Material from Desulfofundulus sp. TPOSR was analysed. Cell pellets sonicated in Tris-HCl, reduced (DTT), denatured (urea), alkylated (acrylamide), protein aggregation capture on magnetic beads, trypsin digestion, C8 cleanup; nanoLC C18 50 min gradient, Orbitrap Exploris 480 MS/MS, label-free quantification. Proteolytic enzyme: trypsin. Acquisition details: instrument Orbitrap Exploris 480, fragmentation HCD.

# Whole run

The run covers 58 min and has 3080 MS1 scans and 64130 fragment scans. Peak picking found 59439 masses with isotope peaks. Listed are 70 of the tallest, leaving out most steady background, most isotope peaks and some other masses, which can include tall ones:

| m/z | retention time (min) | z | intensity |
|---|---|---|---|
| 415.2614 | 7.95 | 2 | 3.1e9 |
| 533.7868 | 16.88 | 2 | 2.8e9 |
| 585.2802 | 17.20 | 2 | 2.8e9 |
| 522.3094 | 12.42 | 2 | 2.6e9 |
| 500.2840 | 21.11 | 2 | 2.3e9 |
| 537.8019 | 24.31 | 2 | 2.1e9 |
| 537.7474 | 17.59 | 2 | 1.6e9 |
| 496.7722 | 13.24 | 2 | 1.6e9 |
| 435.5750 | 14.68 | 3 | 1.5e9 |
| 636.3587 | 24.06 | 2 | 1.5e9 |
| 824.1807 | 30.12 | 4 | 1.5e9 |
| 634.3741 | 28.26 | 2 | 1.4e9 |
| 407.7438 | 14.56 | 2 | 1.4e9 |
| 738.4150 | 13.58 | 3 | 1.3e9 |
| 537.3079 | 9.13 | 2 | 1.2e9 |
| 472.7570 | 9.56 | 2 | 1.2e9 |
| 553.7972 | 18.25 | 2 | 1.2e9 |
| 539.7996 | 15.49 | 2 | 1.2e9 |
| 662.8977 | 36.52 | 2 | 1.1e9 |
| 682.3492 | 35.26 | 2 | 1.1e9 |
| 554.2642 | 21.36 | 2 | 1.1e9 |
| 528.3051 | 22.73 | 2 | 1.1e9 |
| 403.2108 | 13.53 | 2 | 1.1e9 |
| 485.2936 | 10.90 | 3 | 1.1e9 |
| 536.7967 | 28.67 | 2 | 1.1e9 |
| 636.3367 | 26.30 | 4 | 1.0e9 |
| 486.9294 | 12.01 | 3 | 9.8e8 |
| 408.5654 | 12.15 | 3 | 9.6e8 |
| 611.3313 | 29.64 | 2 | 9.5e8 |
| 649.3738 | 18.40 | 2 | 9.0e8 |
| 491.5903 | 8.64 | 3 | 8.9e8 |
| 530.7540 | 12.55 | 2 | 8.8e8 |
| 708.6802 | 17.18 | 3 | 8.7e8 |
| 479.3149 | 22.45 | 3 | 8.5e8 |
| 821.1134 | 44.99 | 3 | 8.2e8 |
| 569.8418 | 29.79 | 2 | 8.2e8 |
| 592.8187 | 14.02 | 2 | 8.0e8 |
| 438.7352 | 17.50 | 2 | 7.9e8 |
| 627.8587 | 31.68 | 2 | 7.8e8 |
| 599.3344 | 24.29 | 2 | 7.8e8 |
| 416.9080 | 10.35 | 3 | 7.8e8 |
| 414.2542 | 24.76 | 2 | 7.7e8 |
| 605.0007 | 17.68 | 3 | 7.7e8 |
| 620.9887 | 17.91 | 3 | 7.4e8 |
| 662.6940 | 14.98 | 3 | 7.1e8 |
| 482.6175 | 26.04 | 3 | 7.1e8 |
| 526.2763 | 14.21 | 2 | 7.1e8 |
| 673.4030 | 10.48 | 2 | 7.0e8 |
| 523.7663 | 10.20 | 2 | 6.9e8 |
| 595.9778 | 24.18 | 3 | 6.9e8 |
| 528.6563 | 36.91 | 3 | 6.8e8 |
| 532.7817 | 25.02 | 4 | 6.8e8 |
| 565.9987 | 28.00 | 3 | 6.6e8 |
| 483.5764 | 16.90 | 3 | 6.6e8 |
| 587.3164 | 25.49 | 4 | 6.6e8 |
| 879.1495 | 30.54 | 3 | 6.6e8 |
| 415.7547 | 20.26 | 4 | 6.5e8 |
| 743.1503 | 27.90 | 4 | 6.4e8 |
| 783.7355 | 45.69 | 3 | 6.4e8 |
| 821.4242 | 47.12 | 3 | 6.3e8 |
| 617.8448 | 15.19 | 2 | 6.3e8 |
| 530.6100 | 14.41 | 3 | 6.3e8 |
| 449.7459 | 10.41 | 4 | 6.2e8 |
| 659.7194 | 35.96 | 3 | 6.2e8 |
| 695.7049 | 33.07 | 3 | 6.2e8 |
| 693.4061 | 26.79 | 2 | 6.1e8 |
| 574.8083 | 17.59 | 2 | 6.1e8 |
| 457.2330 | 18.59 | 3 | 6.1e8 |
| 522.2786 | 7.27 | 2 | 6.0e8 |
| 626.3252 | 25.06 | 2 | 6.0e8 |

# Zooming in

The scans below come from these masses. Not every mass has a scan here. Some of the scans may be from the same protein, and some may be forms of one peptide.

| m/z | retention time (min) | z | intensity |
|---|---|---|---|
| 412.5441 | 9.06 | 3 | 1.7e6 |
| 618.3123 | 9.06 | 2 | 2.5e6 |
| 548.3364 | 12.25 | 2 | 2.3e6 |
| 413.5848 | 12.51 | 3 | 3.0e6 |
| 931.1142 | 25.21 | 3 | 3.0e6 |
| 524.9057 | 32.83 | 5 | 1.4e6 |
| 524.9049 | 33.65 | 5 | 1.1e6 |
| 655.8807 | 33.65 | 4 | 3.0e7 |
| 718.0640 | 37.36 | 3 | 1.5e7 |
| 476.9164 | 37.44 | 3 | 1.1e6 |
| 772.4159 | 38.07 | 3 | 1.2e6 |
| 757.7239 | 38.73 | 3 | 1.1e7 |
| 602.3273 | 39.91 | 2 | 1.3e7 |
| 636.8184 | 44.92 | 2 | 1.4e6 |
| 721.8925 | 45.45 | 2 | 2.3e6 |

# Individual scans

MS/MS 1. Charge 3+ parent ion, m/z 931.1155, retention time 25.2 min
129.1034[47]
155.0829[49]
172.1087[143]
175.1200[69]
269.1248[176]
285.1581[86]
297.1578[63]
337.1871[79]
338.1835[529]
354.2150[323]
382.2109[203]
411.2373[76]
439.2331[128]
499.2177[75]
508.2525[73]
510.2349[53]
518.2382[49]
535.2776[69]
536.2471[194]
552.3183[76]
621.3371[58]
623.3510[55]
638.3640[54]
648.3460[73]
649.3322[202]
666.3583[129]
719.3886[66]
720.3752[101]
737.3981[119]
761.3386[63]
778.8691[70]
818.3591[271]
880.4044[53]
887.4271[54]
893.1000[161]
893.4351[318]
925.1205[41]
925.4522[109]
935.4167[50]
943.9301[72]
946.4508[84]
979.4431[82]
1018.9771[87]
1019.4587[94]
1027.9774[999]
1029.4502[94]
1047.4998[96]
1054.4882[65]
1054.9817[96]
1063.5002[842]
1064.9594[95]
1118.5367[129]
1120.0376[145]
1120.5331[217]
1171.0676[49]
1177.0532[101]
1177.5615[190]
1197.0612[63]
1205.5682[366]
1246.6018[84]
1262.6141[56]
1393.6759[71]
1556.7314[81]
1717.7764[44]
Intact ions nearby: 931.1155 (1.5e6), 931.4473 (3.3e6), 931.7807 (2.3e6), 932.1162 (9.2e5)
Peptide: GGPGLGNIAPAQSDYFQATKGGGHGDYR (prob. 99%)
From: 2-oxoglutarate ferredoxin oxidoreductase subunit alpha (SAMN02745219_02230, A0A1M6I7F4, Desulfofundulus thermosubterraneus)
Labelled peaks: {"internal-GP": 155.0829, "y1+": 175.1200, "b4+": 269.1248, "internal-LGN": 285.1581, "internal-PAQ": 297.1578, "y2+": 338.1835, "a5+": 354.2150, "b5+": 382.2109, "a6+": 411.2373, "b6+": 439.2331, "internal-PAQSD": 499.2177, "y4+": 510.2349, "b7-NH3+": 536.2471, "internal-PGLGNI": 552.3183, "a8+": 638.3640, "b8-H2O+": 648.3460, "b8-NH3+": 649.3322, "b8+": 666.3583, "b9-H2O+": 719.3886, "b9-NH3+": 720.3752, "b9+": 737.3981, "y7+": 761.3386, "y14++": 778.8691, "y8+": 818.3591, "y26+++": 893.1000, "y26+++ 13C": 893.4351, "prec-H2O+++": 925.1205, "prec-NH3+++": 925.4522, "y17-NH3++": 935.4167, "y17++": 943.9301, "y9+": 946.4508, "y18++": 979.4431, "y19-H2O++": 1018.9771, "y19-NH3++": 1019.4587, "y19++": 1027.9774, "y10+": 1047.4998, "y20-H2O++": 1054.4882, "y20-NH3++": 1054.9817, "y20++": 1063.5002, "y11+": 1118.5367, "y21++": 1120.0376, "y21++ 13C": 1120.5331, "y22++": 1177.0532, "y22++ 13C": 1177.5615, "y23-NH3++": 1197.0612, "y23++": 1205.5682, "y12+": 1246.6018, "y13+": 1393.6759, "y14+": 1556.7314}

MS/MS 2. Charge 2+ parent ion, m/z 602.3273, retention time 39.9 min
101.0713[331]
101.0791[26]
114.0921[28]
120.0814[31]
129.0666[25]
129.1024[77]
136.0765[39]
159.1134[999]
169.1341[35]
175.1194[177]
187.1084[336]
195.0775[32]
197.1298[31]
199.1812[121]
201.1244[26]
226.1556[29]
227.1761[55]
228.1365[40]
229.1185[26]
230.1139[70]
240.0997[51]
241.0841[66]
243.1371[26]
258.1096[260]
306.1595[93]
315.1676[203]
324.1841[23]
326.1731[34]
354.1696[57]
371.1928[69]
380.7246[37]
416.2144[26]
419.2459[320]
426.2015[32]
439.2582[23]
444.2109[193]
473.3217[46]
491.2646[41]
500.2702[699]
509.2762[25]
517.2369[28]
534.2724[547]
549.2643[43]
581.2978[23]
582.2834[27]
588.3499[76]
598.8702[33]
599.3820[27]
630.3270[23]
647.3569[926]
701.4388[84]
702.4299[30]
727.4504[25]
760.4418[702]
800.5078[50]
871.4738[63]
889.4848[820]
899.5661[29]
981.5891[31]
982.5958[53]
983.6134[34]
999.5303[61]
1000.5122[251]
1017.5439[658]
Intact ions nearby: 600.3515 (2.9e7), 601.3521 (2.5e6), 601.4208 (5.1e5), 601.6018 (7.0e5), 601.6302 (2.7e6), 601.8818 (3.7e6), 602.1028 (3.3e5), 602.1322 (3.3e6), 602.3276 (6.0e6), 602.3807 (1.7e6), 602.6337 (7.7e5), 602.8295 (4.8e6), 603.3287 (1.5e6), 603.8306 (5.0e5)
Peptide: SVQEIIDLMR (prob. 98%)
From: 2-oxoglutarate ferredoxin oxidoreductase subunit alpha (SAMN02745219_02230, A0A1M6I7F4, Desulfofundulus thermosubterraneus)
Labelled peaks: {"immonium Q": 101.0713, "a2+": 159.1134, "y1+": 175.1194, "b2+": 187.1084, "internal-II-CO": 199.1812, "internal-ID-CO": 201.1244, "internal-II": 227.1761, "internal-VQ": 228.1365, "internal-ID": 229.1185, "internal-QE-CO": 230.1139, "internal-QE-H2O": 240.0997, "internal-EI": 243.1371, "internal-QE": 258.1096, "y2+": 306.1595, "b3+": 315.1676, "y5++": 324.1841, "internal-QEI": 371.1928, "y6++": 380.7246, "a4+": 416.2144, "y3+": 419.2459, "b4-H2O+": 426.2015, "b4+": 444.2109, "y8-H2O++": 500.2702, "y8++": 509.2762, "y4+": 534.2724, "y5-NH3+": 630.3270, "y5+": 647.3569, "y6+": 760.4418, "y7-H2O+": 871.4738, "y7+": 889.4848, "y8-H2O+": 999.5303, "y8-NH3+": 1000.5122, "y8+": 1017.5439}

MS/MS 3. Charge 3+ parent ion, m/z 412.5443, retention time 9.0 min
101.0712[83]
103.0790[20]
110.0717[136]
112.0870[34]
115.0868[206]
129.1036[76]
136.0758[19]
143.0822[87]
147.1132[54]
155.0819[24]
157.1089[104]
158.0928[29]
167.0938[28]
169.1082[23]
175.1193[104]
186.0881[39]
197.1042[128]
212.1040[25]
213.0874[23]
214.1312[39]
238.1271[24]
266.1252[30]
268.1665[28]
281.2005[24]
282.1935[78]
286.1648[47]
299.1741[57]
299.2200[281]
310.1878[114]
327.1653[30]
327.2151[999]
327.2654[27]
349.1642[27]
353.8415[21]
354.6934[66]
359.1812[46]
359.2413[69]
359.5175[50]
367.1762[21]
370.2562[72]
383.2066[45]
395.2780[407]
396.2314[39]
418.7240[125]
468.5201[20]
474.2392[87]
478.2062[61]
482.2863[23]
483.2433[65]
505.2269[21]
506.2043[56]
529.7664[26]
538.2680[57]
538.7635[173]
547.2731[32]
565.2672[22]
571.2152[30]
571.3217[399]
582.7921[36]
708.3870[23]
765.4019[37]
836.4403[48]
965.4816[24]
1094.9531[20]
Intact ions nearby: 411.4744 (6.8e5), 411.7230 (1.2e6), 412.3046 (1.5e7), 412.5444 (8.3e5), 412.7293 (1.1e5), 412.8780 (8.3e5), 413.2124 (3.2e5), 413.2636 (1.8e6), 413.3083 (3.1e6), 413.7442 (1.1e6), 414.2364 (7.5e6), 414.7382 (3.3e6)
Peptide: AAQEAGHPDLAR (prob. 99%)
From: DNA helicase/exodeoxyribonuclease V, subunit B (SAMN02745219_01957, A0A1M6HA41, Desulfofundulus thermosubterraneus)
Labelled peaks: {"immonium Q": 101.0712, "immonium H": 110.0717, "immonium R-NH3": 112.0870, "a2+": 115.0868, "b2+": 143.0822, "y1-H2O+": 157.1089, "y1-NH3+": 158.0928, "y1+": 175.1193, "internal-AGH": 266.1252, "y5++": 286.1648, "y6++": 354.6934, "y3+": 359.2413, "y7++": 383.2066, "y8++": 418.7240, "y9-H2O++": 474.2392, "y9++": 483.2433, "y10-H2O++": 538.2680, "y10-NH3++": 538.7635, "y10++": 547.2731, "y5+": 571.3217, "y11++": 582.7921, "y6+": 708.3870, "y7+": 765.4019, "y8+": 836.4403, "y9+": 965.4816}

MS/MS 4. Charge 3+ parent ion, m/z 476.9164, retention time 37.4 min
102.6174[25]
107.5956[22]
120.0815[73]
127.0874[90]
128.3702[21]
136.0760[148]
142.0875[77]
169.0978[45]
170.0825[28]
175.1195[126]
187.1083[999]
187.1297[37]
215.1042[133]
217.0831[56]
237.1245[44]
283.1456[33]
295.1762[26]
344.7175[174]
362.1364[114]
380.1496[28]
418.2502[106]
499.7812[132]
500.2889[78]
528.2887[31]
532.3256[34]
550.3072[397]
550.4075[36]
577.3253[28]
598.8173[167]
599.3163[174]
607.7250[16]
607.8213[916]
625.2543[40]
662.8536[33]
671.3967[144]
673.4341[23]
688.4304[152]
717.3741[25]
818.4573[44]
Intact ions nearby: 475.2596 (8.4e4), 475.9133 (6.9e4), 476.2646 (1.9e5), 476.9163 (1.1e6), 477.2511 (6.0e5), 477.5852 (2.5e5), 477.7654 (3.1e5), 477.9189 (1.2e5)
Peptide: DVDTYFPLFRR (prob. 99%)
From: DNA helicase/exodeoxyribonuclease V, subunit B (SAMN02745219_01957, A0A1M6HA41, Desulfofundulus thermosubterraneus)
Labelled peaks: {"immonium F": 120.0815, "immonium Y": 136.0760, "y1+": 175.1195, "a2+": 187.1083, "b2+": 215.1042, "internal-DT": 217.0831, "y5++": 344.7175, "internal-DTY-H2O": 362.1364, "internal-DTY": 380.1496, "y6++": 418.2502, "y7++": 499.7812, "y8++": 550.3072, "y9-H2O++": 598.8173, "y9-NH3++": 599.3163, "y9++": 607.8213, "y5-NH3+": 671.3967, "y5+": 688.4304, "y6-NH3+": 818.4573}

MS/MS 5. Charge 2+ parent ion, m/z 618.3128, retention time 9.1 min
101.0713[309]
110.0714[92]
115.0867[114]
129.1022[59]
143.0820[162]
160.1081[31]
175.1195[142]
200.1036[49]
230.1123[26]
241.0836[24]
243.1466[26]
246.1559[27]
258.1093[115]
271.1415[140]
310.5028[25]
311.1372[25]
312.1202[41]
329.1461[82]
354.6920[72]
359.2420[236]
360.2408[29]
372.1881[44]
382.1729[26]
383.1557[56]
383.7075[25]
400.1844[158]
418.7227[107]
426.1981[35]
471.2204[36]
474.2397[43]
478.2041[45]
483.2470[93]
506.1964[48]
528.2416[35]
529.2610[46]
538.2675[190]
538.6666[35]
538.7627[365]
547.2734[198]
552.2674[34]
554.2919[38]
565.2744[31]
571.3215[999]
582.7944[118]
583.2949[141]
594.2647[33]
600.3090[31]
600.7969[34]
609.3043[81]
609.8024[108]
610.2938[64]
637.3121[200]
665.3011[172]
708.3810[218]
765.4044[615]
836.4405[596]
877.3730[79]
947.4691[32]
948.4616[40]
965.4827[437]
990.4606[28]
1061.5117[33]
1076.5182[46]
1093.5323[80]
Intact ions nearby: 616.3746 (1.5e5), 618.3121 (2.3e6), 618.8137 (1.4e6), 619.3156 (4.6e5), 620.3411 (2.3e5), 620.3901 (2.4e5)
Same neutral mass as scan 3, at another charge and at about the same time. The peaks in common include that scan's y6++, y7+, y8+, y8++, y9+, y9++, y10++ and y11++.
Peptide: AAQEAGHPDLAR (prob. 99%)
From: DNA helicase/exodeoxyribonuclease V, subunit B (SAMN02745219_01957, A0A1M6HA41, Desulfofundulus thermosubterraneus)
Labelled peaks: {"immonium Q": 101.0713, "immonium H": 110.0714, "a2+": 115.0867, "b2+": 143.0820, "y1+": 175.1195, "internal-AQ": 200.1036, "internal-QE-CO": 230.1123, "a3+": 243.1466, "y2+": 246.1559, "internal-QE": 258.1093, "b3+": 271.1415, "internal-AQE-H2O": 311.1372, "internal-AQE": 329.1461, "y6++": 354.6920, "y3+": 359.2420, "a4+": 372.1881, "b4-H2O+": 382.1729, "b4-NH3+": 383.1557, "b4+": 400.1844, "y8++": 418.7227, "b5+": 471.2204, "y9-H2O++": 474.2397, "y9++": 483.2470, "b6+": 528.2416, "y10-H2O++": 538.2675, "y10-NH3++": 538.7627, "y10++": 547.2734, "y5-NH3+": 554.2919, "y5+": 571.3215, "y11++": 582.7944, "y11++ 13C": 583.2949, "prec-H2O++": 609.3043, "prec-NH3++": 609.8024, "b7+": 665.3011, "y6+": 708.3810, "y7+": 765.4044, "y8+": 836.4405, "b9+": 877.3730, "y9-H2O+": 947.4691, "y9-NH3+": 948.4616, "y9+": 965.4827, "b10+": 990.4606, "b11+": 1061.5117, "y10-NH3+": 1076.5182, "y10+": 1093.5323}

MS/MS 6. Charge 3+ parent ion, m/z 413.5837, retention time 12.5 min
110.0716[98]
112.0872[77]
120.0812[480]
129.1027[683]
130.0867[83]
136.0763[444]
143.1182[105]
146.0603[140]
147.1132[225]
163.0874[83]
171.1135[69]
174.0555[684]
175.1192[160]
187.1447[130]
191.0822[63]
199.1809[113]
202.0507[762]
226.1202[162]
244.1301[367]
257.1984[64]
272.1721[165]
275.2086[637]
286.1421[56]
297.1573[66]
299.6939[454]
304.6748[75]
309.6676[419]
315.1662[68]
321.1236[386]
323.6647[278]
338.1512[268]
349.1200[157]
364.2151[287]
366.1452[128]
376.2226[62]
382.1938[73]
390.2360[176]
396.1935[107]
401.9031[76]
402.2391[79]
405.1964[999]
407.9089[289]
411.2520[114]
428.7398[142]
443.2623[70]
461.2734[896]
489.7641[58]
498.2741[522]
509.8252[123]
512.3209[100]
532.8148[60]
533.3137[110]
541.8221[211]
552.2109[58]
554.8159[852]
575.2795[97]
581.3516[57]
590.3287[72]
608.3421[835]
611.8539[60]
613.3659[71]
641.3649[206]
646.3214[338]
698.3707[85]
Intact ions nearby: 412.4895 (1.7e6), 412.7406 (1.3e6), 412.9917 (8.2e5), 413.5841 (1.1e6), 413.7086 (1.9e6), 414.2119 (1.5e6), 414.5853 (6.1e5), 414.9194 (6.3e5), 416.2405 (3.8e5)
Peptide: LLREEGLRPR (prob. 99%)
From: DNA helicase/exodeoxyribonuclease V, subunit B (SAMN02745219_01957, A0A1M6HA41, Desulfofundulus thermosubterraneus)
Labelled peaks: {"immonium R-NH3": 112.0872, "y1+": 175.1192, "a2+": 199.1809, "y2+": 272.1721, "y5++": 299.6939, "y6++": 364.2151, "prec-NH3+++": 407.9089, "y3-NH3+": 411.2520, "y7++": 428.7398, "y8-NH3++": 498.2741, "b4+": 512.3209, "b9++": 532.8148, "y9-NH3++": 554.8159, "y5-NH3+": 581.3516, "a5+": 613.3659, "b5+": 641.3649}

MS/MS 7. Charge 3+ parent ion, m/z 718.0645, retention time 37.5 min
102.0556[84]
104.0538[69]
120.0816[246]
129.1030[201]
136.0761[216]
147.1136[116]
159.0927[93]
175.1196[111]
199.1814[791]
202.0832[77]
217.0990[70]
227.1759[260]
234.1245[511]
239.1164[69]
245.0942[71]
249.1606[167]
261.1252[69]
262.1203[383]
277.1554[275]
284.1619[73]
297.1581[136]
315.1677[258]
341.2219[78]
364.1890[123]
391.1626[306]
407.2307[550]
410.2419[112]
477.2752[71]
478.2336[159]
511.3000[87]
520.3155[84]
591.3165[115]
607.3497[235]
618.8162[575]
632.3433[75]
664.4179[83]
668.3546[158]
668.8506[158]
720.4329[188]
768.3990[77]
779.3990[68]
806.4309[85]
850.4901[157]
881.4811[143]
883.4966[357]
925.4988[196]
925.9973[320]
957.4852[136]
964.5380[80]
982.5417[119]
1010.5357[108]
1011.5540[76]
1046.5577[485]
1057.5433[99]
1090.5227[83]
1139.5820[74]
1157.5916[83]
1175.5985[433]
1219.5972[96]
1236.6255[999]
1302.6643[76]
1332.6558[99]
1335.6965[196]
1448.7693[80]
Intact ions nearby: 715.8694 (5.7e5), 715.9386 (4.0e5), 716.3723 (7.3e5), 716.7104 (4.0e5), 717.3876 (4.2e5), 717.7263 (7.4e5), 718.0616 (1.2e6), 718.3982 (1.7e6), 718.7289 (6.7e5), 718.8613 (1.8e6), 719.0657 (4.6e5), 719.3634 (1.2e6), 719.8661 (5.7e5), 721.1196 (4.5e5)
Peptide: LINSLYIVPEELEQHNLK (prob. 99%)
From: 2-oxoglutarate ferredoxin oxidoreductase subunit alpha (SAMN02745219_02230, A0A1M6I7F4, Desulfofundulus thermosubterraneus)
Labelled peaks: {"immonium E": 102.0556, "y1-H2O+": 129.1030, "immonium Y": 136.0761, "y1+": 147.1136, "a2+": 199.1814, "b2+": 227.1759, "internal-INS-H2O": 297.1581, "internal-INS": 315.1677, "b3+": 341.2219, "internal-SLY": 364.1890, "b4-H2O+": 410.2419, "internal-SLYI": 477.2752, "internal-NSLY": 478.2336, "y4+": 511.3000, "y10++": 618.8162, "y11++": 668.3546, "y11++ 13C": 668.8506, "y6+": 768.3990, "y13++": 806.4309, "y7+": 881.4811, "y8+": 1010.5357, "y9+": 1139.5820, "y10-NH3+": 1219.5972, "y10+": 1236.6255, "y11+": 1335.6965, "y12+": 1448.7693}

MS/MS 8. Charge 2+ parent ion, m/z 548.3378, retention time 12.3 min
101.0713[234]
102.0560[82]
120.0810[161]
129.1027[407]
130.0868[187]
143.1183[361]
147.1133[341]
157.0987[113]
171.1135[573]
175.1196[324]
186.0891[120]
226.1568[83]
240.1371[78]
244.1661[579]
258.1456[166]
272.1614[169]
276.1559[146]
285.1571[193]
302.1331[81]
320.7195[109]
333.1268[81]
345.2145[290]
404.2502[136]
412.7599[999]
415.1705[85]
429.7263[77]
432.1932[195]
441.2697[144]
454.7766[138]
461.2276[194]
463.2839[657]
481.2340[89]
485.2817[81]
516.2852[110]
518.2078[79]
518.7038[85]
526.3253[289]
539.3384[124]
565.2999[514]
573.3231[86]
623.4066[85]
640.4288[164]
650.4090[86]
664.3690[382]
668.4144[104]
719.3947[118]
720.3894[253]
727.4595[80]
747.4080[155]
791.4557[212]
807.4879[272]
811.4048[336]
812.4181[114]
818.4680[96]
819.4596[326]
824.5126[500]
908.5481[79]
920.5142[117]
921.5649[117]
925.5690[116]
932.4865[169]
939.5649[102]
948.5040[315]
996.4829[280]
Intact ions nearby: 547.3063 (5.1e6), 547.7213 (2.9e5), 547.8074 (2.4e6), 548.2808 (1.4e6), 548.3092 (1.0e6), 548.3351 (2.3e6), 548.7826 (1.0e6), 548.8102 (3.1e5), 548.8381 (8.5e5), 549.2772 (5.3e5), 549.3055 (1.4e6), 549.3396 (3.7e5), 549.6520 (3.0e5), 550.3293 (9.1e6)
Peptide: AVTPSPVIRR (prob. 80%) or none of these (prob. 20%)
From: DNA helicase/exodeoxyribonuclease V, subunit B (SAMN02745219_01957, A0A1M6HA41, Desulfofundulus thermosubterraneus), if the peptide is right
Labelled peaks: {"a2+": 143.1183, "b2+": 171.1135, "y1+": 175.1196, "a3+": 244.1661, "b3+": 272.1614, "y5++": 320.7195, "y7-NH3++": 404.2502, "y7++": 412.7599, "y8++": 463.2839, "y5-NH3+": 623.4066, "y5+": 640.4288, "y6+": 727.4595, "y7-NH3+": 807.4879, "y7+": 824.5126, "y8+": 925.5690}

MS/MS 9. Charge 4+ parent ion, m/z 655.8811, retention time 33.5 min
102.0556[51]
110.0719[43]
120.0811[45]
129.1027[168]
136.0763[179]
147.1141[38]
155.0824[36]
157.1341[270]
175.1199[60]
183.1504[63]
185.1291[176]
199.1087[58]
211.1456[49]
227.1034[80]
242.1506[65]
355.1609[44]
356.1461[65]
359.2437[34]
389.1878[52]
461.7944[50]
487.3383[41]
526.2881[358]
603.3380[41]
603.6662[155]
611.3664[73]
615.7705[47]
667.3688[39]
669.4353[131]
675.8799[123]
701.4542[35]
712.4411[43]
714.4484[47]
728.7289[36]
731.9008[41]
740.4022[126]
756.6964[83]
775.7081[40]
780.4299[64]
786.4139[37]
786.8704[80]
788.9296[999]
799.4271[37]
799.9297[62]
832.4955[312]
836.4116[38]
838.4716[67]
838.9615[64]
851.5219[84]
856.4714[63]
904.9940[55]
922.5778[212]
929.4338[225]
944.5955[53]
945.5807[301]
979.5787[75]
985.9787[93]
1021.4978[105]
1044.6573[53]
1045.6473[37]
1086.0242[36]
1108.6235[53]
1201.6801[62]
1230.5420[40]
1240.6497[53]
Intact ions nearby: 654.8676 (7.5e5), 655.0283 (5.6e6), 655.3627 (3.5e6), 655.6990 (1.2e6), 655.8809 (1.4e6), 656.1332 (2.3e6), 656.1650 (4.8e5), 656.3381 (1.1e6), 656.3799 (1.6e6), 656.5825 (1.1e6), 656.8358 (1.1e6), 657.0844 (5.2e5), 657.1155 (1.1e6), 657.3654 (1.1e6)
Peptide: KLINSLYIVPEELEQHNLKLAR (prob. 99%)
From: 2-oxoglutarate ferredoxin oxidoreductase subunit alpha (SAMN02745219_02230, A0A1M6I7F4, Desulfofundulus thermosubterraneus)
Labelled peaks: {"immonium E": 102.0556, "immonium H": 110.0719, "immonium Y": 136.0763, "internal-LA-CO": 157.1341, "y1+": 175.1199, "internal-LA": 185.1291, "internal-PE-CO": 199.1087, "internal-PE": 227.1034, "internal-PEE": 356.1461, "y3+": 359.2437, "y4+": 487.3383, "y13+++": 526.2881, "y10++": 611.3664, "y11-NH3++": 667.3688, "b6+": 669.4353, "y11++": 675.8799, "y12++": 740.4022, "y13++": 788.9296, "b7+": 832.4955, "y14++": 838.4716, "y7+": 851.5219, "b8+": 945.5807, "y8+": 979.5787, "b9+": 1044.6573, "y9+": 1108.6235}

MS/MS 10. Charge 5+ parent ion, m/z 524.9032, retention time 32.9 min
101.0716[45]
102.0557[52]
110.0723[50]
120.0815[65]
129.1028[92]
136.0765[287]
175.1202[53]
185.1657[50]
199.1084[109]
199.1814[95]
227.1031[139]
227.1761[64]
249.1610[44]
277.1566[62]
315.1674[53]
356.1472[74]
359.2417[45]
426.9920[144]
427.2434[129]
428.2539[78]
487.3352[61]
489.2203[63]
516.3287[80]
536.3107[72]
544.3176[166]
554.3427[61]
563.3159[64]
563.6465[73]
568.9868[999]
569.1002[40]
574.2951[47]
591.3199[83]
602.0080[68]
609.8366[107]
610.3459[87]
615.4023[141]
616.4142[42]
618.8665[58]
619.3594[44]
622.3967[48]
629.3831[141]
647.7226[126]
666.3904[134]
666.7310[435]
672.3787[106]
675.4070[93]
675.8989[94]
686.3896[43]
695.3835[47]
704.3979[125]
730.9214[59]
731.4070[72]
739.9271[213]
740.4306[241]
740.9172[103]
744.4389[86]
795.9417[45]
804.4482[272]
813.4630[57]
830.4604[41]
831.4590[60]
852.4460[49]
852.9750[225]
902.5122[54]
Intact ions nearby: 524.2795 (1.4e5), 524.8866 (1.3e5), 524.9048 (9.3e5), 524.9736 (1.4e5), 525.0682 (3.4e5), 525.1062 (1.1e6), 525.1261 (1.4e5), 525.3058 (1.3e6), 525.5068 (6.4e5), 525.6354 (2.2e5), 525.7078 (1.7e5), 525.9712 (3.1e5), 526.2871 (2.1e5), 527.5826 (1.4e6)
Compared with scan 7, the neutral mass is about 468.31 Da heavier. Recurring here: scan 7's b2+. Moved by the same mass, divided by the ion's charge: that scan's y10++ to 852.9750 (y14++ here), y11++ to 902.5122 (y15++ here).
Peptide: LINSLYIVPEELEQHNLKLARK (prob. 99%)
From: 2-oxoglutarate ferredoxin oxidoreductase subunit alpha (SAMN02745219_02230, A0A1M6I7F4, Desulfofundulus thermosubterraneus)
Labelled peaks: {"immonium Q": 101.0716, "immonium E": 102.0557, "immonium H": 110.0723, "y1-H2O+": 129.1028, "immonium Y": 136.0765, "internal-PE-CO": 199.1084, "a2+": 199.1814, "internal-PE": 227.1031, "b2+": 227.1761, "internal-LY-CO": 249.1610, "internal-LY": 277.1566, "internal-INS": 315.1674, "internal-PEE": 356.1472, "b4+": 428.2539, "y4+": 487.3352, "y9++": 554.3427, "y14+++": 568.9868, "y15+++": 602.0080, "y10-NH3++": 610.3459, "y10++": 618.8665, "y11++": 675.4070, "b6-H2O+": 686.3896, "b6+": 704.3979, "y12-H2O++": 730.9214, "y12-NH3++": 731.4070, "y12++": 739.9271, "y12++ 13C": 740.4306, "y13-NH3++": 795.9417, "y13++": 804.4482, "y14++": 852.9750, "y15++": 902.5122}

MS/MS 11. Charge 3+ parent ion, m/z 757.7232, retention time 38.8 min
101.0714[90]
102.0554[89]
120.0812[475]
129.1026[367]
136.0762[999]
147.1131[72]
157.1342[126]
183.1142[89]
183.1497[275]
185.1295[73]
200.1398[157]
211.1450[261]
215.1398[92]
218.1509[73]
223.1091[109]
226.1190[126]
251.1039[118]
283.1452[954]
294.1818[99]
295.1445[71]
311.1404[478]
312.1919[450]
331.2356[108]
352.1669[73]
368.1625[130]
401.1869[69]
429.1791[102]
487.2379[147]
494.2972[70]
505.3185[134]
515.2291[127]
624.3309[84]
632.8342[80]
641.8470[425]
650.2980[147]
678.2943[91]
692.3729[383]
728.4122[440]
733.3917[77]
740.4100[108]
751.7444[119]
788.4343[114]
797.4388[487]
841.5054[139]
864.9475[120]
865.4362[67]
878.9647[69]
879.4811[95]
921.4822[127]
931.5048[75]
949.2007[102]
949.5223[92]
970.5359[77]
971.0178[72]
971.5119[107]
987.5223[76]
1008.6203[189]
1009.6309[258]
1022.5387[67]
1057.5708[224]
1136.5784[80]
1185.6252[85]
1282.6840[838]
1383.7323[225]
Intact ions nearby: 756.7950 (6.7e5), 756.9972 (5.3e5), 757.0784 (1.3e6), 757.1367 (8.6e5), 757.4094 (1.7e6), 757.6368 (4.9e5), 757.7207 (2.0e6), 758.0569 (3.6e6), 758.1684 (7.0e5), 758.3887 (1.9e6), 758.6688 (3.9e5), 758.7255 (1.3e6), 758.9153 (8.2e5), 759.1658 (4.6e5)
Peptide: YFFGYPITPQSELPHYLAK (prob. 99%)
From: 2-oxoglutarate ferredoxin oxidoreductase subunit alpha (SAMN02745219_02230, A0A1M6I7F4, Desulfofundulus thermosubterraneus)
Labelled peaks: {"immonium Q": 101.0714, "immonium E": 102.0554, "immonium F": 120.0812, "y1-H2O+": 129.1026, "immonium Y": 136.0762, "y1+": 147.1131, "internal-LA-CO": 157.1342, "internal-PI-CO": 183.1497, "internal-LA": 185.1295, "y2-H2O+": 200.1398, "internal-PI": 211.1450, "internal-IT": 215.1398, "y2+": 218.1509, "internal-PQ": 226.1190, "a2+": 283.1452, "internal-PIT-H2O": 294.1818, "internal-FF": 295.1445, "b2+": 311.1404, "internal-PIT": 312.1919, "y3+": 331.2356, "internal-FFG": 352.1669, "internal-FGY": 368.1625, "a4+": 487.2379, "y4+": 494.2972, "b4+": 515.2291, "y11-H2O++": 632.8342, "y11++": 641.8470, "a5+": 650.2980, "b5+": 678.2943, "y12++": 692.3729, "y6+": 728.4122, "y14-H2O++": 788.4343, "y14++": 797.4388, "y15++": 878.9647, "y8+": 970.5359, "y9+": 1057.5708, "y10+": 1185.6252, "y11+": 1282.6840, "y12+": 1383.7323}

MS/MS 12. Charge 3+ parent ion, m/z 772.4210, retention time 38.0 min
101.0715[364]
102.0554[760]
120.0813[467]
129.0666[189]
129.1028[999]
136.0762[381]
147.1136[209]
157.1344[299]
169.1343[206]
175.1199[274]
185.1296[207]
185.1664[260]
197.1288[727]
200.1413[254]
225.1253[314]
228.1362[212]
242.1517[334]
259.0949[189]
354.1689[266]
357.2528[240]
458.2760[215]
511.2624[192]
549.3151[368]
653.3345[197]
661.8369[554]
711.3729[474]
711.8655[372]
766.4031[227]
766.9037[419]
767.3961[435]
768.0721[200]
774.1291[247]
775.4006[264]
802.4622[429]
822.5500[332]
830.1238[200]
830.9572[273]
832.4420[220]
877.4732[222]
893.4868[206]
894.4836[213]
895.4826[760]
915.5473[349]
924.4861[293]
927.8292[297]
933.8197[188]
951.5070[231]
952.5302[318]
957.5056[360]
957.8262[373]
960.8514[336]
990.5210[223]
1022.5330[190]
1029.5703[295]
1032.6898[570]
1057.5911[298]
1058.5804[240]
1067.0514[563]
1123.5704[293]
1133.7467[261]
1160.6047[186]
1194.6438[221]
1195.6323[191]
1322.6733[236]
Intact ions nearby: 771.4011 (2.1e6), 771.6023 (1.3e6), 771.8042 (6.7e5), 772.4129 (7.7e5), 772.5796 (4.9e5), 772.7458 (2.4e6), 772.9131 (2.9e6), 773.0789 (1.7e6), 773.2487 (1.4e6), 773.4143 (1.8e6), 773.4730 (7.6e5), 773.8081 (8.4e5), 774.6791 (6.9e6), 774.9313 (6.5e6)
Peptide: no reliable match

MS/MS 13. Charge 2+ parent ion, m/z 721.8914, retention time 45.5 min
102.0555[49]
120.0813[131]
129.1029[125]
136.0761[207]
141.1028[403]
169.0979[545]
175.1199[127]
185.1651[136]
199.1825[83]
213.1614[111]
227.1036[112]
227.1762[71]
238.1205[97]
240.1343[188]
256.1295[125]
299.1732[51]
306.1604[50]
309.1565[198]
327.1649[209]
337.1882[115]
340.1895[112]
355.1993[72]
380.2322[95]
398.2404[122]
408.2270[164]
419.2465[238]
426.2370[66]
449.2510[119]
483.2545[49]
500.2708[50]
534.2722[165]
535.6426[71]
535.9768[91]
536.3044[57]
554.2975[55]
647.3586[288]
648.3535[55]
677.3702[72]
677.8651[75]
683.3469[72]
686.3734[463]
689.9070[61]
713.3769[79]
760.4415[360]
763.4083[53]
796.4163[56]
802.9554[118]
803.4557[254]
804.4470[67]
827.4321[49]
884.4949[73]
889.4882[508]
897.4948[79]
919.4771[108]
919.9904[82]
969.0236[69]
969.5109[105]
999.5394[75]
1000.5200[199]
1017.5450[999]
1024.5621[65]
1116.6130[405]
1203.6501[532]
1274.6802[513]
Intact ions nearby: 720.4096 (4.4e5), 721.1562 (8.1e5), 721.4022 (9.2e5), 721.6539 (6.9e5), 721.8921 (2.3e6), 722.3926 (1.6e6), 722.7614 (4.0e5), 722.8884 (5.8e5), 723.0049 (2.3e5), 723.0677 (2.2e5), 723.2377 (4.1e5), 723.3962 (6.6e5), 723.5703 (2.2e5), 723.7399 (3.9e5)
Relative to scan 2, the neutral mass is about 239.13 Da heavier. Recurring here: scan 2's y1+, y2+, y3+, y4+, y5+, y6+, y7+ and y8+. Moved by the same mass: that scan's b2+ to 426.2370 (b5+ here), b3+ to 554.2975 (b6+ here), b4+ to 683.3469 (b7+ here).
Peptide: APASVQEIIDLMR (prob. 99%)
From: 2-oxoglutarate ferredoxin oxidoreductase subunit alpha (SAMN02745219_02230, A0A1M6I7F4, Desulfofundulus thermosubterraneus)
Labelled peaks: {"immonium E": 102.0555, "a2+": 141.1028, "b2+": 169.0979, "y1+": 175.1199, "internal-II-CO": 199.1825, "internal-II": 227.1762, "internal-PAS-H2O": 238.1205, "b3+": 240.1343, "internal-PAS": 256.1295, "a4+": 299.1732, "y2+": 306.1604, "b4-H2O+": 309.1565, "b4+": 327.1649, "internal-PASV": 355.1993, "a5+": 398.2404, "b5-H2O+": 408.2270, "y3+": 419.2465, "b5+": 426.2370, "y8-H2O++": 500.2708, "y4+": 534.2722, "b6+": 554.2975, "y5+": 647.3586, "y12-H2O++": 677.3702, "y12-NH3++": 677.8651, "b7+": 683.3469, "y12++": 686.3734, "prec-NH3++": 713.3769, "y6+": 760.4415, "b8+": 796.4163, "y7+": 889.4882, "y8-H2O+": 999.5394, "y8-NH3+": 1000.5200, "y8+": 1017.5450, "y9+": 1116.6130, "y10+": 1203.6501, "y11+": 1274.6802}

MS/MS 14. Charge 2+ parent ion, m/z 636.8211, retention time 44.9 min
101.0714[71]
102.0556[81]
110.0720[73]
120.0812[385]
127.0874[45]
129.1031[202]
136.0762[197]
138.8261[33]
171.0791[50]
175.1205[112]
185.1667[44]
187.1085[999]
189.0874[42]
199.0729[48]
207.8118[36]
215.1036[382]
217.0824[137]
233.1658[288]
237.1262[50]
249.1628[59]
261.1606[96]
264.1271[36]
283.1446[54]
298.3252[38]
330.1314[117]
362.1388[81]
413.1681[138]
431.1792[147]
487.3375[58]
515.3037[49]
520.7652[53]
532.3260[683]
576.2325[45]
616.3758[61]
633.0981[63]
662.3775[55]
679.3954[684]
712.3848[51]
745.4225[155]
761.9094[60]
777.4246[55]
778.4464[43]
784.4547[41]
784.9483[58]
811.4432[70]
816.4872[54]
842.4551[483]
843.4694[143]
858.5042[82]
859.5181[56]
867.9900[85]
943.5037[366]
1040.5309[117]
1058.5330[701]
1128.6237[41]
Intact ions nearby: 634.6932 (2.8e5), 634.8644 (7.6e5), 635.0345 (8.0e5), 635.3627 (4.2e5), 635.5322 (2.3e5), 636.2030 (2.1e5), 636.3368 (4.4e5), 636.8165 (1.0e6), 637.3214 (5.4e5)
Compared with scan 4, the neutral mass is about 156.10 Da lighter. Recurring here: scan 4's b2+ and y1+. Shifted by that mass: scan 4's y5+ to 532.3260 (y4+ here).
Peptide: DVDTYFPLFR (prob. 99%)
From: DNA helicase/exodeoxyribonuclease V, subunit B (SAMN02745219_01957, A0A1M6HA41, Desulfofundulus thermosubterraneus)
Labelled peaks: {"immonium F": 120.0812, "immonium Y": 136.0762, "y1+": 175.1205, "a2+": 187.1085, "internal-DT-CO": 189.0874, "internal-DT-H2O": 199.0729, "b2+": 215.1036, "internal-DT": 217.0824, "internal-LF-CO": 233.1658, "internal-LF": 261.1606, "b3+": 330.1314, "b4-H2O+": 413.1681, "b4+": 431.1792, "y4-NH3+": 515.3037, "y8-H2O++": 520.7652, "y4+": 532.3260, "b5-H2O+": 576.2325, "y5+": 679.3954, "y6+": 842.4551, "y7+": 943.5037, "y8-H2O+": 1040.5309, "y8+": 1058.5330}

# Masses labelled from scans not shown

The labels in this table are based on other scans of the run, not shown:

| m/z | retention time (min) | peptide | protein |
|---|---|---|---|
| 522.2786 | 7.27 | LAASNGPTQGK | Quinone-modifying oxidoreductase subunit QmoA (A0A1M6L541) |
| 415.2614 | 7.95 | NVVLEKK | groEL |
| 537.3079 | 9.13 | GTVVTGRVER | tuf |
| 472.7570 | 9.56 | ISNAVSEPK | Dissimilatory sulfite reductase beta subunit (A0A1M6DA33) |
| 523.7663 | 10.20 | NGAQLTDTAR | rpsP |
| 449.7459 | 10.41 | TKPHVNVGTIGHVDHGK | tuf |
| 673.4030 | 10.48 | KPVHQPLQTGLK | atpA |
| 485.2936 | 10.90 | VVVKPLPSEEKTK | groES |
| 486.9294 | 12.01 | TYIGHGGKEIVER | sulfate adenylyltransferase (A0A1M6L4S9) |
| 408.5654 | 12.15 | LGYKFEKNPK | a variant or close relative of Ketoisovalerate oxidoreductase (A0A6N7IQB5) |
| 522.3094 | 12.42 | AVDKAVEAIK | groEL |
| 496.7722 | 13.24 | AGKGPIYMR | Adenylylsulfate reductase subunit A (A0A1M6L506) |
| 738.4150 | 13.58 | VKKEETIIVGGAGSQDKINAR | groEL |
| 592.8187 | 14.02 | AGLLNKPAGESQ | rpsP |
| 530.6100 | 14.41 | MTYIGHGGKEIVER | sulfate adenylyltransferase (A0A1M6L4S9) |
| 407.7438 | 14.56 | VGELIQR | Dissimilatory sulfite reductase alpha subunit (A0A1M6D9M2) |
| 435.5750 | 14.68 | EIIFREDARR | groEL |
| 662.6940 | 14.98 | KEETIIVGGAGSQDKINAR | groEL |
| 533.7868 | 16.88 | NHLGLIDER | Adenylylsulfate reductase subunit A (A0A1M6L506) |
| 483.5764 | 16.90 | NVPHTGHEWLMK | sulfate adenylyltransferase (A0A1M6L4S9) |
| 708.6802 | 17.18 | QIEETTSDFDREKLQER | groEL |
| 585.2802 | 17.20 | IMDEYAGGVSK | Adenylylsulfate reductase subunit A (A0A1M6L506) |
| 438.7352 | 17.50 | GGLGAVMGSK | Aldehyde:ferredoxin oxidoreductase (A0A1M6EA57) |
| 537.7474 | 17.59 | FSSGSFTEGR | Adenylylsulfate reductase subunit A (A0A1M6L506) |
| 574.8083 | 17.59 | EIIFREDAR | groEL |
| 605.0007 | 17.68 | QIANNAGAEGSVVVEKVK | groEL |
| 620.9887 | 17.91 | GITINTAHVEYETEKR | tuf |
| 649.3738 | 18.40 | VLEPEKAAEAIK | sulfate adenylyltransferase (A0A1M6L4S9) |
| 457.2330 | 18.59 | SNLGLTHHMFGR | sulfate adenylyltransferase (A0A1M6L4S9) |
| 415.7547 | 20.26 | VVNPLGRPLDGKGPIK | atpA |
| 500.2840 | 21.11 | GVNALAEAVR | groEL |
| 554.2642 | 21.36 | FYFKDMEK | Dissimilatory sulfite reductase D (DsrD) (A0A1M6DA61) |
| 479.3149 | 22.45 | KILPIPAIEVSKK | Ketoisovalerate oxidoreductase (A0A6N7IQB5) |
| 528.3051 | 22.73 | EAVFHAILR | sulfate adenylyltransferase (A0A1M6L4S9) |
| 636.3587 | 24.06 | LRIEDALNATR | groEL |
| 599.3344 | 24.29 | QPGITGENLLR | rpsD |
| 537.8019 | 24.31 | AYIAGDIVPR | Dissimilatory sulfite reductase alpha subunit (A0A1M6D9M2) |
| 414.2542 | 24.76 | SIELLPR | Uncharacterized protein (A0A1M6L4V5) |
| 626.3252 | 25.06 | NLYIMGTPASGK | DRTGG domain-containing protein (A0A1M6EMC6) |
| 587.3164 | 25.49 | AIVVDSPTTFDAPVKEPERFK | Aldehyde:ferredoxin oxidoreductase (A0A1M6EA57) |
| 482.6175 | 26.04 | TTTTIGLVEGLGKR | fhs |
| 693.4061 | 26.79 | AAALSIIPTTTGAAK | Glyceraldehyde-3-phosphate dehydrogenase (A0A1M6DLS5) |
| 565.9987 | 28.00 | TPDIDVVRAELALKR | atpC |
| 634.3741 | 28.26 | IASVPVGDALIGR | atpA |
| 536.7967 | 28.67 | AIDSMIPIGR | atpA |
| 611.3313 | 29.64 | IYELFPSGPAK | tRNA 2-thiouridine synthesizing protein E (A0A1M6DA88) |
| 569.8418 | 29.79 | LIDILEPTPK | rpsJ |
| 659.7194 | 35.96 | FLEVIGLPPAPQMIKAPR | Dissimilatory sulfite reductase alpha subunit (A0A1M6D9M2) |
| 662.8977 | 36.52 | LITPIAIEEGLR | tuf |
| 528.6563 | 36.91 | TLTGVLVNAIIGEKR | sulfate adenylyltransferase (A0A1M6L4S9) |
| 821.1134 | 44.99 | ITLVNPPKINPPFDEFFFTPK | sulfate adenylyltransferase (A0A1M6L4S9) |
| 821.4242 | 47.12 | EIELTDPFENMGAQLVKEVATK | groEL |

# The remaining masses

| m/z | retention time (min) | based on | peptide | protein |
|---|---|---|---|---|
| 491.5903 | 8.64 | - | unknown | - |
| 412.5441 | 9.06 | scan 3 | AAQEAGHPDLAR | DNA helicase/exodeoxyribonuclease V, subunit B (A0A1M6HA41) |
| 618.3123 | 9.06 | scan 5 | AAQEAGHPDLAR | DNA helicase/exodeoxyribonuclease V, subunit B (A0A1M6HA41) |
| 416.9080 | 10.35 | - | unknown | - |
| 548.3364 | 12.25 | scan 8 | AVTPSPVIRR (uncertain) | DNA helicase/exodeoxyribonuclease V, subunit B (A0A1M6HA41), if the peptide is right |
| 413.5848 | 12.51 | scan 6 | LLREEGLRPR | DNA helicase/exodeoxyribonuclease V, subunit B (A0A1M6HA41) |
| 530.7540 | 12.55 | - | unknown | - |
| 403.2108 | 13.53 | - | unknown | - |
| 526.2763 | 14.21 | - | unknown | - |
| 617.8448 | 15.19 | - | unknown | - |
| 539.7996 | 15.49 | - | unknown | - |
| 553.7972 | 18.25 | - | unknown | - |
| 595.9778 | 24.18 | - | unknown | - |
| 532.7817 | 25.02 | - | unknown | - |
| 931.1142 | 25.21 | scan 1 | GGPGLGNIAPAQSDYFQATKGGGHGDYR | 2-oxoglutarate ferredoxin oxidoreductase subunit alpha (A0A1M6I7F4) |
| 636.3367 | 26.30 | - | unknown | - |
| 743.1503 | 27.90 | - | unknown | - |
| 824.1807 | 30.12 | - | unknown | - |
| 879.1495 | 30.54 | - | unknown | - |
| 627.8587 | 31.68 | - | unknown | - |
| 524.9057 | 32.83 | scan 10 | LINSLYIVPEELEQHNLKLARK | 2-oxoglutarate ferredoxin oxidoreductase subunit alpha (A0A1M6I7F4) |
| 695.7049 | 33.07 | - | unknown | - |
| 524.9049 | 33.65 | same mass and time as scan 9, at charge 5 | KLINSLYIVPEELEQHNLKLAR | 2-oxoglutarate ferredoxin oxidoreductase subunit alpha (A0A1M6I7F4) |
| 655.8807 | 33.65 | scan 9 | KLINSLYIVPEELEQHNLKLAR | 2-oxoglutarate ferredoxin oxidoreductase subunit alpha (A0A1M6I7F4) |
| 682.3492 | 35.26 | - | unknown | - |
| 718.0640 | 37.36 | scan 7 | LINSLYIVPEELEQHNLK | 2-oxoglutarate ferredoxin oxidoreductase subunit alpha (A0A1M6I7F4) |
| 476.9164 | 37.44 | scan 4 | DVDTYFPLFRR | DNA helicase/exodeoxyribonuclease V, subunit B (A0A1M6HA41) |
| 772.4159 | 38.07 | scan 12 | unknown | - |
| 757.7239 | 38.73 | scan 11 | YFFGYPITPQSELPHYLAK | 2-oxoglutarate ferredoxin oxidoreductase subunit alpha (A0A1M6I7F4) |
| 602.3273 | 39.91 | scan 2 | SVQEIIDLMR | 2-oxoglutarate ferredoxin oxidoreductase subunit alpha (A0A1M6I7F4) |
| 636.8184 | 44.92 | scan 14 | DVDTYFPLFR | DNA helicase/exodeoxyribonuclease V, subunit B (A0A1M6HA41) |
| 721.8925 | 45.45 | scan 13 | APASVQEIIDLMR | 2-oxoglutarate ferredoxin oxidoreductase subunit alpha (A0A1M6I7F4) |
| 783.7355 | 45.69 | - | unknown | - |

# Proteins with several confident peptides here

- Scans 1, 2, 7, 9, 10, 11 and 13: 7 peptides of 2-oxoglutarate ferredoxin oxidoreductase subunit alpha (SAMN02745219_02230, A0A1M6I7F4, Desulfofundulus thermosubterraneus). These scans cover residues 23-41, 107-134, 139-151 and 205-227 of its 353 residues.
- Scans 3, 4, 5, 6 and 14: 4 peptides of DNA helicase/exodeoxyribonuclease V, subunit B (SAMN02745219_01957, A0A1M6HA41, Desulfofundulus thermosubterraneus). These scans cover residues 325-334, 342-352 and 515-526 of its 1203 residues. Scan 8 may belong here too.